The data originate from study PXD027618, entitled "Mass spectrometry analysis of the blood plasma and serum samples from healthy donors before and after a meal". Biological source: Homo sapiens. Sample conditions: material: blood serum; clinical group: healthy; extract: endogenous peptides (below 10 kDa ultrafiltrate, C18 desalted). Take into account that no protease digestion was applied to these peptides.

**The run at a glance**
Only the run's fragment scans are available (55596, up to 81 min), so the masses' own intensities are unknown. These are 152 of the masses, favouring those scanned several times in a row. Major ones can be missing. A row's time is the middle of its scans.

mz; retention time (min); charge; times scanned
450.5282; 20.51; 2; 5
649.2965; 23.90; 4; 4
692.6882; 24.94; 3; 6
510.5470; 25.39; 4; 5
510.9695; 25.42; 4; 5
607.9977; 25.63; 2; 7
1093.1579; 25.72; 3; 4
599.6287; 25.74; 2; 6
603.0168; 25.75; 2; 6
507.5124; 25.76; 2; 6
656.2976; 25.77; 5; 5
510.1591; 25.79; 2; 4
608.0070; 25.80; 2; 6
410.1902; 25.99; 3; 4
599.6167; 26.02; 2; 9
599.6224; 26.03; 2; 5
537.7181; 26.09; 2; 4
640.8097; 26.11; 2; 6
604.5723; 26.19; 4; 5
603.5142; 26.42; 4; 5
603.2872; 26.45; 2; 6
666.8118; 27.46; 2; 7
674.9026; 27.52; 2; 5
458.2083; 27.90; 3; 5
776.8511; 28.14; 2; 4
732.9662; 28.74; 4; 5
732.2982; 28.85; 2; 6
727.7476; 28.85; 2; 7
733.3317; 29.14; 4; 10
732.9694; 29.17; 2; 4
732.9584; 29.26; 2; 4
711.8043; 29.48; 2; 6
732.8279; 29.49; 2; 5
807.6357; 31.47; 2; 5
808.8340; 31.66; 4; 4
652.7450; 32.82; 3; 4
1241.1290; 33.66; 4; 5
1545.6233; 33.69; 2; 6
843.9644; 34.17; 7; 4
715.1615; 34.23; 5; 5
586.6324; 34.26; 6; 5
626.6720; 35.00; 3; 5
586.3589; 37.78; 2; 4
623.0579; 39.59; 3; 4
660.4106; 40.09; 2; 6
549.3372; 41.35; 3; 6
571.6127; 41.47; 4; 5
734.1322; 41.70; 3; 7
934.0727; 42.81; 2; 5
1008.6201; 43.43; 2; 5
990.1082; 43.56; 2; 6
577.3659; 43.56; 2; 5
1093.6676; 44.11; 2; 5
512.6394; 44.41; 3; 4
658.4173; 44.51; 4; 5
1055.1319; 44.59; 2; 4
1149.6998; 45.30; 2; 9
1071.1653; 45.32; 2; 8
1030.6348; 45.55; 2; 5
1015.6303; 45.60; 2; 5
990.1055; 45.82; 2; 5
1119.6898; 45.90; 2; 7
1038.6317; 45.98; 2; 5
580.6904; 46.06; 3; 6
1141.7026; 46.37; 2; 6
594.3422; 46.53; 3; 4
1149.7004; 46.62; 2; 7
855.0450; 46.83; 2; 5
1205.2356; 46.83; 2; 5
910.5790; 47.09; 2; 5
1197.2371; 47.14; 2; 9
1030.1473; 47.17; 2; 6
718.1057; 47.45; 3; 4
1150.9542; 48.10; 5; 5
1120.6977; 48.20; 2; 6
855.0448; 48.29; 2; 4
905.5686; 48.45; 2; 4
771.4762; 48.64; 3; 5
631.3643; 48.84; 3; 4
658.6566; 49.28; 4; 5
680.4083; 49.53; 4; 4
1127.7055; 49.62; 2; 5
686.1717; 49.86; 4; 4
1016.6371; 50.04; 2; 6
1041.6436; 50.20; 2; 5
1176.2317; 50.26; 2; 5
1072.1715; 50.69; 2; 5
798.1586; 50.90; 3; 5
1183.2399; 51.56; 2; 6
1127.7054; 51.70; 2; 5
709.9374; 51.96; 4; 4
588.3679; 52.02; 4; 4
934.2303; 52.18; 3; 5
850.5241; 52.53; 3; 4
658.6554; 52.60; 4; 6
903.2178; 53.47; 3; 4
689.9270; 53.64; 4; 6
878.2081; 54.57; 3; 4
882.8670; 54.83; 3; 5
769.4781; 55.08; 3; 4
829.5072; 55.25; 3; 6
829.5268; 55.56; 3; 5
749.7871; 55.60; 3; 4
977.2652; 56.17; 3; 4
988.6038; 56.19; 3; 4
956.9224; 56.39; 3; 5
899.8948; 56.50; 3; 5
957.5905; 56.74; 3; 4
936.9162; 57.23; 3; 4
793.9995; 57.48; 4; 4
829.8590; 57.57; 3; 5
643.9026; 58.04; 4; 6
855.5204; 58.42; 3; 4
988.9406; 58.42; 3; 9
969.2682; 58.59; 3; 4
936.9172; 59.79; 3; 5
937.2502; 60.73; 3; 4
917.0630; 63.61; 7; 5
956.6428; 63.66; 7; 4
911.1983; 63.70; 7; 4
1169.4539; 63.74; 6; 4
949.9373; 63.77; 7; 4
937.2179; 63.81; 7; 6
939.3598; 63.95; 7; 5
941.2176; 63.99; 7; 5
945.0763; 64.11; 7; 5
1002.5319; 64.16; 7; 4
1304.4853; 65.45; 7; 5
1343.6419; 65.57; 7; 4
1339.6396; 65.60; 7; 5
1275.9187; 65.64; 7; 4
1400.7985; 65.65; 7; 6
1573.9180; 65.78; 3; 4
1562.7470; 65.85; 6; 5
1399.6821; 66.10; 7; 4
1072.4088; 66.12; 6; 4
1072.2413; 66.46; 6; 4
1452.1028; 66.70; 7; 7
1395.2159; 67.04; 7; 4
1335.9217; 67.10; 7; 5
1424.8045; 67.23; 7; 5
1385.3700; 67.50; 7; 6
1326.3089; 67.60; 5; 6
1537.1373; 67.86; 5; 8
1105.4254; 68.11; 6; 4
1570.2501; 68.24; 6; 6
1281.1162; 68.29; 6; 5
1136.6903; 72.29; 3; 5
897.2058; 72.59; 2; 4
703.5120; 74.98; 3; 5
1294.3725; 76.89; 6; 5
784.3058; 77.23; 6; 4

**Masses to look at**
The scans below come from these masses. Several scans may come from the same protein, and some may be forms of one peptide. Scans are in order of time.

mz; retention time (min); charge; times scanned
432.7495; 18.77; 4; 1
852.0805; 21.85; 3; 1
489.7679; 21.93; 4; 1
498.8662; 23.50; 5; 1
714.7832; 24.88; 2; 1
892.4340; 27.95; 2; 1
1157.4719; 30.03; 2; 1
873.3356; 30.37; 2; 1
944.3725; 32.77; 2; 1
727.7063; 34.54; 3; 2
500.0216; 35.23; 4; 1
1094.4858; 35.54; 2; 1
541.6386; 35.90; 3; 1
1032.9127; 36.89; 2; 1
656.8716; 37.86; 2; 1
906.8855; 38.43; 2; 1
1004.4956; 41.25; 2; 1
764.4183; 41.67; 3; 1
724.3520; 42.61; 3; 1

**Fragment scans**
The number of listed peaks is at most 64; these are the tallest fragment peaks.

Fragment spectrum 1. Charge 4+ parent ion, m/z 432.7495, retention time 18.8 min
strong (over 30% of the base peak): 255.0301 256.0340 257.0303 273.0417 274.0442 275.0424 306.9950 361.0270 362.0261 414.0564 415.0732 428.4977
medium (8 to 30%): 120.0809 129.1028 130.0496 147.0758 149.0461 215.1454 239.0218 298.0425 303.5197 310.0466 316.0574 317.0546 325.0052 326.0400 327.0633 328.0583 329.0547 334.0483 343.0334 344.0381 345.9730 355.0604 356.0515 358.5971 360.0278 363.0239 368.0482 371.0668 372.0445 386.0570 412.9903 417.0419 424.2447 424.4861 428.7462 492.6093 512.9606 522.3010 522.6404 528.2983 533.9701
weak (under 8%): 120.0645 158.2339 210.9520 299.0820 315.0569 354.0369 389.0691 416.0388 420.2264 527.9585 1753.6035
Peak assignments: no ion series assigned
Ranked matches: unidentified

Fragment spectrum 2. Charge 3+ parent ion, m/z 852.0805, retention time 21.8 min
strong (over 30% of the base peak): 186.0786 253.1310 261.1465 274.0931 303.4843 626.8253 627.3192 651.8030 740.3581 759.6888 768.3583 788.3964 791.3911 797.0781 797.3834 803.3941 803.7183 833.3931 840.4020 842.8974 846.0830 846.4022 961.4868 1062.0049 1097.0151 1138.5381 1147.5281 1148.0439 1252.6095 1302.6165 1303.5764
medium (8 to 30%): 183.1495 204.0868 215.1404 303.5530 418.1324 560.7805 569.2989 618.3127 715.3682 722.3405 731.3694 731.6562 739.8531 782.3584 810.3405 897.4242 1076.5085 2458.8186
Peak assignments:
- y2, 261.15
- b10-H2O^2, 560.78
- b11-NH3^2, 618.31
- b11^2, 626.83
- y12^2, 651.80
- b13^2, 739.85
- b13^2 M+1, 740.36
- precursor-H2O^3, 846.08
- precursor-NH3^3, 846.40
- b16^2, 897.42
- y10, 1076.51
- b20^2, 1097.02
- b21-H2O^2, 1138.54
- b21^2, 1147.53
- b11, 1252.61
- y12, 1302.62
Ranked matches:
1) DSPKRPKEAENPEGEEKEAATLE (0.60)

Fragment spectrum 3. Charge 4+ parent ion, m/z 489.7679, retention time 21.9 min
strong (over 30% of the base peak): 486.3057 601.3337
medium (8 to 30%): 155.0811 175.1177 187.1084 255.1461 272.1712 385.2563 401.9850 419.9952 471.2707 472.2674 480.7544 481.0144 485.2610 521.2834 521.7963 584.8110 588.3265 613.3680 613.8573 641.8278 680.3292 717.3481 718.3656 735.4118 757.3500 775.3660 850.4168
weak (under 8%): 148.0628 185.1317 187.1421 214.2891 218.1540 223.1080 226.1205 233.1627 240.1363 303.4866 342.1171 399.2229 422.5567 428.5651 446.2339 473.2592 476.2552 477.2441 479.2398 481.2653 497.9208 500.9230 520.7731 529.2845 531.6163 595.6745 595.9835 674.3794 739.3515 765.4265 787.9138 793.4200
Peak assignments:
- y1, 175.12
- y2-NH3, 255.15
- y2, 272.17
- y3, 385.26
- precursor-H2O^4, 485.26
- y4, 486.31
- b8^2, 520.77
- b9^2, 584.81
- b10^2, 641.83
- y6, 674.38
Ranked matches:
1) ESVRRPWEKNSTTLPR (0.90)

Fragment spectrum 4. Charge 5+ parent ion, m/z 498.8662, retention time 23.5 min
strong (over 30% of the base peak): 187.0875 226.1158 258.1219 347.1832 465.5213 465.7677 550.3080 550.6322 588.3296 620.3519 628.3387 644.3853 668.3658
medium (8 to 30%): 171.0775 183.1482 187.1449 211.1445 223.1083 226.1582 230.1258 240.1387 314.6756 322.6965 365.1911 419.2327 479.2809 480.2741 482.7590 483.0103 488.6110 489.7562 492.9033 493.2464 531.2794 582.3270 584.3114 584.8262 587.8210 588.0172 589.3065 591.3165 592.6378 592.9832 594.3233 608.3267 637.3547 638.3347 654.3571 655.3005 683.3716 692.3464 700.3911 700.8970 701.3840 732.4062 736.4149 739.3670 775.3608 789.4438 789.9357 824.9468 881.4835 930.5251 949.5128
Peak assignments:
- a2, 230.13
- b2, 258.12
- y5^2, 322.70
- y3, 419.23
- y13^3, 488.61
- y15^3, 550.31
- y10-H2O^2, 582.33
- y17^3, 620.35
- y5, 644.39
- y12^2, 668.37
- y13^2, 732.41
- y14^2, 789.44
- y15^2, 824.95
- y16^2, 881.48
Ranked matches:
1) AWGESTPLANKPGKQSGHPKFPR (0.90)

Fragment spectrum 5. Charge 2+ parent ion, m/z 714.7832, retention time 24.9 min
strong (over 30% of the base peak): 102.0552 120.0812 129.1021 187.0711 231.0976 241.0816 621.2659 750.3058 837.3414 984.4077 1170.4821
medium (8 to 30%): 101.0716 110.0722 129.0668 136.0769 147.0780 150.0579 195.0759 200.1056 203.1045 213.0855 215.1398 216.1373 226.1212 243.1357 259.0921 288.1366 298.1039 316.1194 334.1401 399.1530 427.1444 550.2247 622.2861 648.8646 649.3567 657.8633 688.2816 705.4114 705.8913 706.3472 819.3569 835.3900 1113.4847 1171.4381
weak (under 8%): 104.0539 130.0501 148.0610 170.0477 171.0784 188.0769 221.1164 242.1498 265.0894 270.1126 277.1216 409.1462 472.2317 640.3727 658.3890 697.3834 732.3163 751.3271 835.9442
Peak assignments:
- a1, 102.06
- imm(M), 104.05
- imm(F), 120.08
- y1, 150.06
- internal-EG, 187.07
- internal-EG M+1, 188.08
- a2, 231.10
- b2-H2O, 241.08
- b2, 259.09
- y2, 265.09
- b3-H2O, 298.10
- b3, 316.12
- internal-GEF, 334.14
- b4-H2O, 427.14
- y4, 550.22
- y5, 621.27
- y6, 750.31
- y7, 837.34
- y8, 984.41
- y10, 1170.48
Ranked matches:
1) EEGEFSEAREDM (0.99)

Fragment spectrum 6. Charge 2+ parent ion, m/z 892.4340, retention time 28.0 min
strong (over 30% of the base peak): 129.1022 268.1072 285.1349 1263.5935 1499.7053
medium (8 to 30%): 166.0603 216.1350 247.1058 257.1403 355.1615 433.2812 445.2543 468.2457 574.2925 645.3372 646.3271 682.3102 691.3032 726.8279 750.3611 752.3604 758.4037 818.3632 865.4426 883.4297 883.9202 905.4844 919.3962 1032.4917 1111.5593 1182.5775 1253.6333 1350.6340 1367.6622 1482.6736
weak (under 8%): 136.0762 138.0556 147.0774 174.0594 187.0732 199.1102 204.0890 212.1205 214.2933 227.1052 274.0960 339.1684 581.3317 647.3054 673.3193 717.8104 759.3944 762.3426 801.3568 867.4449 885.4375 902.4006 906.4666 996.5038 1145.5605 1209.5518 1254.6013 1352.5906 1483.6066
Peak assignments:
- y2, 247.11
- a2, 257.14
- b2, 285.13
- y14^2, 750.36
- b6, 752.36
- y8, 818.36
- b7, 865.44
- precursor-H2O^2, 883.43
- precursor-NH3^2, 883.92
- y9, 919.40
- y10, 1032.49
- y11, 1145.56
- b11-NH3, 1263.59
- y14-NH3, 1482.67
- y14, 1499.71
Ranked matches:
1) FHPEQLITGKEDAANN (0.90)

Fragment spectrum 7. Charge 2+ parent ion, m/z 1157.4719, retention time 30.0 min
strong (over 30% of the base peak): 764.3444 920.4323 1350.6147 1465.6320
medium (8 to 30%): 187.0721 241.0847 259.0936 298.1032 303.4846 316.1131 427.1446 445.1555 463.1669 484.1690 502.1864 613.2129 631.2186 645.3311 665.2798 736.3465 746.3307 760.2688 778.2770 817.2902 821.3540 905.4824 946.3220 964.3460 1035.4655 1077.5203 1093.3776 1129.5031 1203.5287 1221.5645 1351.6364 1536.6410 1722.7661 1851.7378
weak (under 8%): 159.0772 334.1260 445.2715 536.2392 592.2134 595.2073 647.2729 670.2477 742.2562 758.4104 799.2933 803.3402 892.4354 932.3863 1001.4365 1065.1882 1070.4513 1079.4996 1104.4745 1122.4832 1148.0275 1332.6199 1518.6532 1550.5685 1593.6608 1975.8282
Peak assignments:
- internal-EG-CO, 159.08
- internal-EG, 187.07
- y2-H2O, 259.09
- y3-H2O, 316.11
- y3, 334.13
- y4-H2O, 445.16
- y4, 463.17
- b4, 536.24
- y5, 592.21
- b5-H2O, 647.27
- b5, 665.28
- a6, 736.35
- b6-H2O, 746.33
- y7-H2O, 760.27
- b6, 764.34
- y7, 778.28
- b7, 821.35
- b8, 920.43
- y9-H2O, 946.32
- y9, 964.35
- b9, 1035.47
- y10, 1093.38
- b10-H2O, 1104.47
- b10, 1122.48
- b11, 1221.56
- b12-H2O, 1332.62
- b12, 1350.61
- b14-H2O, 1518.65
- b14, 1536.64
- y15, 1550.57
- b15, 1593.66
- b16, 1722.77
Ranked matches:
1) KDYEEVGVDSVEGEGEEEGEE (0.99)

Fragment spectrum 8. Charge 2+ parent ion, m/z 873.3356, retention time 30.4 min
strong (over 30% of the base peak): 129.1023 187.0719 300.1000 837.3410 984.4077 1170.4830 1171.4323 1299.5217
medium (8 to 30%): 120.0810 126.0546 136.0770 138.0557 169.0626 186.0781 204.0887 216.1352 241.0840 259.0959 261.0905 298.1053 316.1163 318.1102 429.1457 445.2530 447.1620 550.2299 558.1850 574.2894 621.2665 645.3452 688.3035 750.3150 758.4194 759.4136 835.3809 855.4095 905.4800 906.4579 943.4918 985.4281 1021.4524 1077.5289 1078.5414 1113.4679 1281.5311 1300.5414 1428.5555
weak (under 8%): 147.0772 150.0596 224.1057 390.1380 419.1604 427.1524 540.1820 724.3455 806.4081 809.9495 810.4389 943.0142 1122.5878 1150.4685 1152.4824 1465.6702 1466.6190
Against scan 5, this peptide measures about 317.10 Da heavier. The peaks in common include scan 5's y1, y4, y5, y6, y7, y8 and y10.
Peak assignments:
- imm(F), 120.08
- y1, 150.06
- b2-H2O, 169.06
- b2, 187.07
- internal-ME, 261.09
- internal-EEG-H2O, 298.11
- b3-H2O, 300.10
- internal-EEG, 316.12
- b3, 318.11
- a4, 419.16
- b4-H2O, 429.15
- b4, 447.16
- y4, 550.23
- b5-H2O, 558.19
- y5, 621.27
- y6, 750.32
- y7, 837.34
- y8, 984.41
- y9, 1113.47
- y10-H2O, 1152.48
- y10, 1170.48
- y11, 1299.52
- y12, 1428.56
Ranked matches:
1) EGMEEGEFSEAREDM (0.99)

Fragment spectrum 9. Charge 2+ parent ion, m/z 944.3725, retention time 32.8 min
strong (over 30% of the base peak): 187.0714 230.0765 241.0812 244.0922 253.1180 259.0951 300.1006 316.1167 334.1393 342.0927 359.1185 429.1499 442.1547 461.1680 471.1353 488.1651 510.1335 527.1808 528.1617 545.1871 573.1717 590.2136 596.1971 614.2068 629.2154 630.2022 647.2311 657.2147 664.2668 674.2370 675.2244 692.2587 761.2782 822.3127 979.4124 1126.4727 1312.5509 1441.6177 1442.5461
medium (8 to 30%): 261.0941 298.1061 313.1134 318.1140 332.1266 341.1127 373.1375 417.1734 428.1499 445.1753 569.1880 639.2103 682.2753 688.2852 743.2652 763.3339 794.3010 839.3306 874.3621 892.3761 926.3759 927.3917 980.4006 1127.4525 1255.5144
Relative to scan 8, this peptide measures about 142.07 Da heavier. Recurring here: scan 8's b2 and b3. Shifted by that mass: scan 8's y5 to 763.33 (y7 here), y6 to 892.38 (y8 here), y7 to 979.41 (y9 here), y8 to 1126.47 (y10 here), y9 to 1255.51 (y11 here).
Peak assignments:
- b2, 187.07
- b3-H2O, 300.10
- b3, 318.11
- b4-H2O, 429.15
- y7, 763.33
- y8-H2O, 874.36
- y8, 892.38
- y9, 979.41
- y10, 1126.47
- y11, 1255.51
- y12, 1312.55
- y13, 1441.62
Ranked matches:
1) EGMEEGEFSEAREDMAA (0.99)

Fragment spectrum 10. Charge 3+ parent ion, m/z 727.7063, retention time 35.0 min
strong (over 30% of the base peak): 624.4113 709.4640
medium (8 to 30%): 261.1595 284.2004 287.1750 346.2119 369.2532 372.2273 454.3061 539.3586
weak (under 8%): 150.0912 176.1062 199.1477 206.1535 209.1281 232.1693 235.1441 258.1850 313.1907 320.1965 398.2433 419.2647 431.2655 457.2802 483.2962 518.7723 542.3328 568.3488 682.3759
Peak assignments:
- b3, 398.24
- b8^2, 518.77
- b5, 682.38
Ranked matches:
1) RQLFHPEQLITGKEDAANN (0.45)
2) RQIFHPEQLITGKEDAANN (0.15)

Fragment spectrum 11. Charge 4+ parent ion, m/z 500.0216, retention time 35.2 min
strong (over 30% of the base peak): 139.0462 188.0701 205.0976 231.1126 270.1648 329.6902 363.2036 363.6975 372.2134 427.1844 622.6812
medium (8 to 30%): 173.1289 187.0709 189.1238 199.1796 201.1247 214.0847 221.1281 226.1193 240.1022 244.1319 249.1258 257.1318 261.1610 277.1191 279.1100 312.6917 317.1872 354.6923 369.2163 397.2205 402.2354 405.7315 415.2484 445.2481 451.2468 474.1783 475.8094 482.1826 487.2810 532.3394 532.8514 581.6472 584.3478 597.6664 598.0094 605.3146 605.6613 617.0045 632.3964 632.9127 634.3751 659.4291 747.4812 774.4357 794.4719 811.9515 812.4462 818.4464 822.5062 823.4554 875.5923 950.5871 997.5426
Peak assignments:
- y2, 189.12
- y8^2, 475.81
- y9^2, 532.34
- y15^3, 584.35
- y16^3, 622.68
- y11^2, 632.40
- y14^2, 811.95
- y14^2 M+1, 812.45
- y7, 822.51
- y8, 950.59
Ranked matches:
1) MDKDDESLIKYKKTLLG (0.90)

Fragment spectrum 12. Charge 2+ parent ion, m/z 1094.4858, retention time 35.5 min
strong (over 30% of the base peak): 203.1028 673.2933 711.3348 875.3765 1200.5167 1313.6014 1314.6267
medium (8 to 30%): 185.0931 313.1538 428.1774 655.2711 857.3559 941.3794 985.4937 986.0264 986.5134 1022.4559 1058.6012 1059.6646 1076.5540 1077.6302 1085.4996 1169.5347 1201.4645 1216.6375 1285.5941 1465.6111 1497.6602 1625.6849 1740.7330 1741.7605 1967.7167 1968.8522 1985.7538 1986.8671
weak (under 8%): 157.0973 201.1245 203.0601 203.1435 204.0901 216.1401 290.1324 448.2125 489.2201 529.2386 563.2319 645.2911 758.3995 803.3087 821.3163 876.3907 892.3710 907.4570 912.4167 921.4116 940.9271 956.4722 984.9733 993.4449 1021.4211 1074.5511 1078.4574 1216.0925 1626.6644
Peak assignments:
- y2-H2O, 185.09
- y2, 203.10
- y3, 290.13
- internal-PSQ, 313.15
- internal-PSQD, 428.18
- y5, 448.21
- y6, 563.23
- y9-H2O, 857.36
- y9, 875.38
- b17-H2O^2, 912.42
- b17^2, 921.41
- b18-H2O^2, 940.93
- b19^2, 993.44
- y19^2, 1022.46
- b10, 1085.50
- b11, 1200.52
- a12, 1285.59
- b12, 1313.60
- b14, 1497.66
- b16, 1740.73
- b19-NH3, 1968.85
Ranked matches:
1) GSPSGMRPWEDLPSQDTGSPS (0.99)

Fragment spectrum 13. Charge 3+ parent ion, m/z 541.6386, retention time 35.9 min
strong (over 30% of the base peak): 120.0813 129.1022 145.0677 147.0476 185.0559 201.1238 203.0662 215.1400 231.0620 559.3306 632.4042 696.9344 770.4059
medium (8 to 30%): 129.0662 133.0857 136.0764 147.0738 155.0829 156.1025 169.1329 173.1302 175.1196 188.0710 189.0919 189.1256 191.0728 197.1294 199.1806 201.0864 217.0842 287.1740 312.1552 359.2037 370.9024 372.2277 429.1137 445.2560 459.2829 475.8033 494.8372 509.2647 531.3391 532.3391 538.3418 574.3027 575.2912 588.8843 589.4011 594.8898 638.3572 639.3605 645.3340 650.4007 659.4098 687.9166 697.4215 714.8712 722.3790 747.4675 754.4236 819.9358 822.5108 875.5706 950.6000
Against scan 11, the neutral mass is about 374.16 Da lighter. Shared peaks include scan 11's y2, y7, y8, y8^2, y9^2 and y11^2.
Peak assignments:
- imm(Y), 136.08
- y2, 189.13
- a2, 203.07
- b2, 231.06
- y8^2, 475.80
- y9^2, 532.34
- y10^2, 588.88
- y11^2, 632.40
- y12-H2O^2, 687.92
- y12^2, 696.93
- y7, 822.51
- y8, 950.60
Ranked matches:
1) DDESLIKYKKTLLG (0.99)

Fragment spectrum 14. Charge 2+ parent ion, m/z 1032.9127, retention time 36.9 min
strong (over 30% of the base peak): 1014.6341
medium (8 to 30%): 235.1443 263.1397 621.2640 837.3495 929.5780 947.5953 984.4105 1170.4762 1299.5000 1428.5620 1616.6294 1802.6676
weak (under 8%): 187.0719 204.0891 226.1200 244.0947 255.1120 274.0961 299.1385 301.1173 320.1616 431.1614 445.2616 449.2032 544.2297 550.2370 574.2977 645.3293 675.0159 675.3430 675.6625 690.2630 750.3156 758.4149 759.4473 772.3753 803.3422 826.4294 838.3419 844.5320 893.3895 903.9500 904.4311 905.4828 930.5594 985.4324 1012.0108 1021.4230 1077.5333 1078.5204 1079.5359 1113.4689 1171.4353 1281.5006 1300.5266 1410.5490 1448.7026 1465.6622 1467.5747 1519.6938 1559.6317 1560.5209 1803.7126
Against scan 8, the neutral mass is about 319.15 Da heavier. Recurring here: that scan's y5, y6, y7, y8, y9, y10, y11 and y12.
Peak assignments:
- a2, 235.14
- internal-GEG, 244.09
- b2, 263.14
- b3, 320.16
- b4, 449.20
- y4, 550.24
- y5, 621.26
- y6, 750.32
- y7, 837.35
- y8, 984.41
- y9, 1113.47
- y10, 1170.48
- y11-H2O, 1281.50
- y11, 1299.50
- y12-H2O, 1410.55
- y12, 1428.56
- y14, 1616.63
- y16, 1802.67
Ranked matches:
1) YVGEGMEEGEFSEAREDM (0.99)

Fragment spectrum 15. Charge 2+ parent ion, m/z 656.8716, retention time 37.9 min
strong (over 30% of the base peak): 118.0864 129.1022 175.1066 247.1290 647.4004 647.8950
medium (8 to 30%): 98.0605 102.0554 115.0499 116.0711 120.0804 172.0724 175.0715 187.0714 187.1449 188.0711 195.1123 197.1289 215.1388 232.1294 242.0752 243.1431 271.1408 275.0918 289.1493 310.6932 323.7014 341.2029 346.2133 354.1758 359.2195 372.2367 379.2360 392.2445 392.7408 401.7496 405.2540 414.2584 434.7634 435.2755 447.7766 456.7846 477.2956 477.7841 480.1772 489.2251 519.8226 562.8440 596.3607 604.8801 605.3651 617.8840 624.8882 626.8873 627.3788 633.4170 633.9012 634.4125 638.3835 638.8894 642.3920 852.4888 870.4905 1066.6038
Peak assignments:
- imm(E), 102.06
- a2, 187.14
- b2-H2O, 197.13
- b2, 215.14
- y2, 247.13
- b8-H2O, 852.49
- b8, 870.49
- b10, 1066.60
Ranked matches:
1) TIGKEIIDPVLD (0.90)

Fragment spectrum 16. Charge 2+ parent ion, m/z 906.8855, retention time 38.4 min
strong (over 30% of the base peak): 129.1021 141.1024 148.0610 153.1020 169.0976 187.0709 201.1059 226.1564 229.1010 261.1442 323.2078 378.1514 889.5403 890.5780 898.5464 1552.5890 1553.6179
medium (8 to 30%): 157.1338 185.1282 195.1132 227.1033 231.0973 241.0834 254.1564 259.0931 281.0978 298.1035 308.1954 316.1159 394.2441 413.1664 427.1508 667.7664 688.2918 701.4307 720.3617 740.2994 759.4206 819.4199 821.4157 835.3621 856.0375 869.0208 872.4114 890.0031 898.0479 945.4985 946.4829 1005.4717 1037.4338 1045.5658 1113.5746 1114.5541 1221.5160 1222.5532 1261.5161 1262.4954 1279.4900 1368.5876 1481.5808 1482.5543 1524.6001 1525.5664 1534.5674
Against scan 5, the neutral mass is about 384.20 Da heavier. Shared peaks include scan 5's b2 and b3. Moved by the same mass: scan 5's y5 to 1005.47 (y9 here), y8 to 1368.59 (y12 here).
Peak assignments:
- y1, 148.06
- a2, 231.10
- b2-H2O, 241.08
- b2, 259.09
- y2, 261.14
- b3-H2O, 298.10
- b3, 316.12
- b4-H2O, 427.15
- y9, 1005.47
- b11-H2O, 1261.52
- b11-NH3, 1262.50
- b11, 1279.49
- y12, 1368.59
- b13, 1481.58
Ranked matches:
1) EEGEFSEAREDMAALE (0.99)

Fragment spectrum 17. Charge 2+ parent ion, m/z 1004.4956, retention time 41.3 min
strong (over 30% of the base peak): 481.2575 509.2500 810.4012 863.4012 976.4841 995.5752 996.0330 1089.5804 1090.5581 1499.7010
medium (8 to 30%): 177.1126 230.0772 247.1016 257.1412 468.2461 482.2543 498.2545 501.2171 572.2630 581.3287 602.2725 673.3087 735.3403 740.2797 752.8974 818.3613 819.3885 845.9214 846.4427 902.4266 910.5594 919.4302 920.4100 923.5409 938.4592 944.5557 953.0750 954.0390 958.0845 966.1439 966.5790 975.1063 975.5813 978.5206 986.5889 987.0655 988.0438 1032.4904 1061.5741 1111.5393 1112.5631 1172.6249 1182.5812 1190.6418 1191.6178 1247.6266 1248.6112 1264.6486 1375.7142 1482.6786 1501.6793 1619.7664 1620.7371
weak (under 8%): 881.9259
Compared with scan 6, this peptide measures about 224.12 Da heavier. Shared peaks include that scan's y2, y8 and y10. Shifted by that mass: scan 6's b2 to 509.25 (b4 here), b6 to 976.48 (b8 here), b7 to 1089.58 (b9 here).
Peak assignments:
- y2-NH3, 230.08
- y2, 247.10
- internal-PEQL, 468.25
- b4, 509.25
- internal-PEQLI, 581.33
- b6, 735.34
- b13^2, 752.90
- b14^2, 810.40
- y8, 818.36
- b15^2, 845.92
- b7, 863.40
- b17^2, 938.46
- b8, 976.48
- y10, 1032.49
- a9, 1061.57
- b9, 1089.58
- b10-H2O, 1172.62
- b11, 1247.63
- b12, 1375.71
- y14-NH3, 1482.68
- y15-NH3, 1619.77
Ranked matches:
1) (-17.03)-QLFHPEQLITGKEDAANN (0.75)
2) (-17.03)-QIFHPEQLITGKEDAANN (0.25)

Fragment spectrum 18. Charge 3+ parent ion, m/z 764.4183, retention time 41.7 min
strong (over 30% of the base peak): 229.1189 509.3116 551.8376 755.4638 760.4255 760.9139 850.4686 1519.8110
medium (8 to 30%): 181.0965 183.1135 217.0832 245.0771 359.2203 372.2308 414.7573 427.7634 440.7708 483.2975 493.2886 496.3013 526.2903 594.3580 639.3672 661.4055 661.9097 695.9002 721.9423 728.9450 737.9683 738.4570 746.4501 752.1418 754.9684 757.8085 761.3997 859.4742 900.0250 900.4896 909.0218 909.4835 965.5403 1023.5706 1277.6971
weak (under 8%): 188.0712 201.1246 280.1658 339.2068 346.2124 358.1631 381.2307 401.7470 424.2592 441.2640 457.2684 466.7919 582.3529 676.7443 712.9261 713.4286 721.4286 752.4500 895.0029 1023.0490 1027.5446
Peak assignments:
- y2-H2O, 229.12
- internal-VFV, 346.21
- internal-DLE, 358.16
- b5, 493.29
- internal-PTVID, 526.29
- b12^2, 639.37
- b13^2, 695.90
- b7, 746.45
- b14^2, 760.43
- b16-H2O^2, 850.47
- b16^2, 859.47
- b17-NH3^2, 900.49
- b17^2, 909.02
- b18^2, 965.54
- b19^2, 1023.05
- b12, 1277.70
- b14, 1519.81
Ranked matches:
1) AGKHVPRAVFVDLEPTVIDEV (0.90)

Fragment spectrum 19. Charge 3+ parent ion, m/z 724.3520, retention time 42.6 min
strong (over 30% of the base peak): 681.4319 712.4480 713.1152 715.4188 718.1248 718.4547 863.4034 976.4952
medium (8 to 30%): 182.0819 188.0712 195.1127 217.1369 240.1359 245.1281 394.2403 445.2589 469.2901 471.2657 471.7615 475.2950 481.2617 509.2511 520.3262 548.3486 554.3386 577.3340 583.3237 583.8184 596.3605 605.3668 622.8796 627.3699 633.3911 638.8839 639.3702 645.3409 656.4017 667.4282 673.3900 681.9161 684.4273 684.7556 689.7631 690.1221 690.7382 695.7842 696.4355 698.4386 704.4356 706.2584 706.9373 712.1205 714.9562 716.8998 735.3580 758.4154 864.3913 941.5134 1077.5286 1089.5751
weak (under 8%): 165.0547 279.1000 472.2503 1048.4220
Peak assignments:
- y1, 182.08
- y2-NH3, 279.10
- b4, 509.25
- b6, 735.36
- b7, 863.40
- b8, 976.50
- b9, 1089.58
Ranked matches:
1) (-17.03)-QLFHPEQLITGKEDAANNY (0.70)
2) (-17.03)-QIFHPEQLITGKEDAANNY (0.20)

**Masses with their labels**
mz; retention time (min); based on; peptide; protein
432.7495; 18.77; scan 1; unknown; -
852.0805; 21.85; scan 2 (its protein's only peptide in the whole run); DSPKRPKEAENPEGEEKEAATLE (uncertain); HDGF, if the peptide is right (rests on one peptide)
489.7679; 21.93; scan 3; ESVRRPWEKNSTTLPR; VASP
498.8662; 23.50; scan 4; AWGESTPLANKPGKQSGHPKFPR; F5
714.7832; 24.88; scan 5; EEGEFSEAREDM; TUBA1A (or a close relative)
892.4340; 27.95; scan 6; FHPEQLITGKEDAANN; TUBA1A (or a close relative)
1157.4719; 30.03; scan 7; KDYEEVGVDSVEGEGEEEGEE; TUBA1A (or a close relative)
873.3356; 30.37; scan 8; EGMEEGEFSEAREDM; TUBA1A (or a close relative)
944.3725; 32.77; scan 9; EGMEEGEFSEAREDMAA; TUBA1A (or a close relative)
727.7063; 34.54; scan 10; RQLFHPEQLITGKEDAANN (only a guess); TUBA1A (or a close relative), if the peptide is right
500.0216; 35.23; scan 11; MDKDDESLIKYKKTLLG; ARHGDIB
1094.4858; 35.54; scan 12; GSPSGMRPWEDLPSQDTGSPS; F5
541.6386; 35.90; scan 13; DDESLIKYKKTLLG; ARHGDIB
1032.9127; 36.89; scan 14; YVGEGMEEGEFSEAREDM; TUBA1A (or a close relative)
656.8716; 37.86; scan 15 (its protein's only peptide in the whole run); TIGKEIIDPVLD; TUBA4A (rests on one peptide)
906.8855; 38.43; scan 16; EEGEFSEAREDMAALE; TUBA1A (or a close relative)
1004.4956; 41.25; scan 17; (-17.03)-QLFHPEQLITGKEDAANN (I or L uncertain); TUBA1A (or a close relative)
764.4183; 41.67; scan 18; AGKHVPRAVFVDLEPTVIDEV; TUBA1A (or a close relative)
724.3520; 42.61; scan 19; (-17.03)-QLFHPEQLITGKEDAANNY (I or L uncertain); TUBA1A (or a close relative)

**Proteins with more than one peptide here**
- Scans 4 and 12: 2 peptides of Coagulation factor V (F5, P12259). These scans cover residues 899-919 and 981-1003 of its 2224 residues.
- Scans 5, 6, 7, 8, 9, 14, 16, 17, 18 and 19: 10 peptides of Tubulin alpha-1A chain (TUBA1A, Q71U36). These scans cover residues 58-78, 85-103 and 408-450 of its 451 residues. Each could also come from a close relative. Scan 10 may belong here too.
- Scans 11 and 13: 2 peptides of Rho GDP-dissociation inhibitor 2 (ARHGDIB, P52566). These scans cover residues 38-54 of its 201 residues.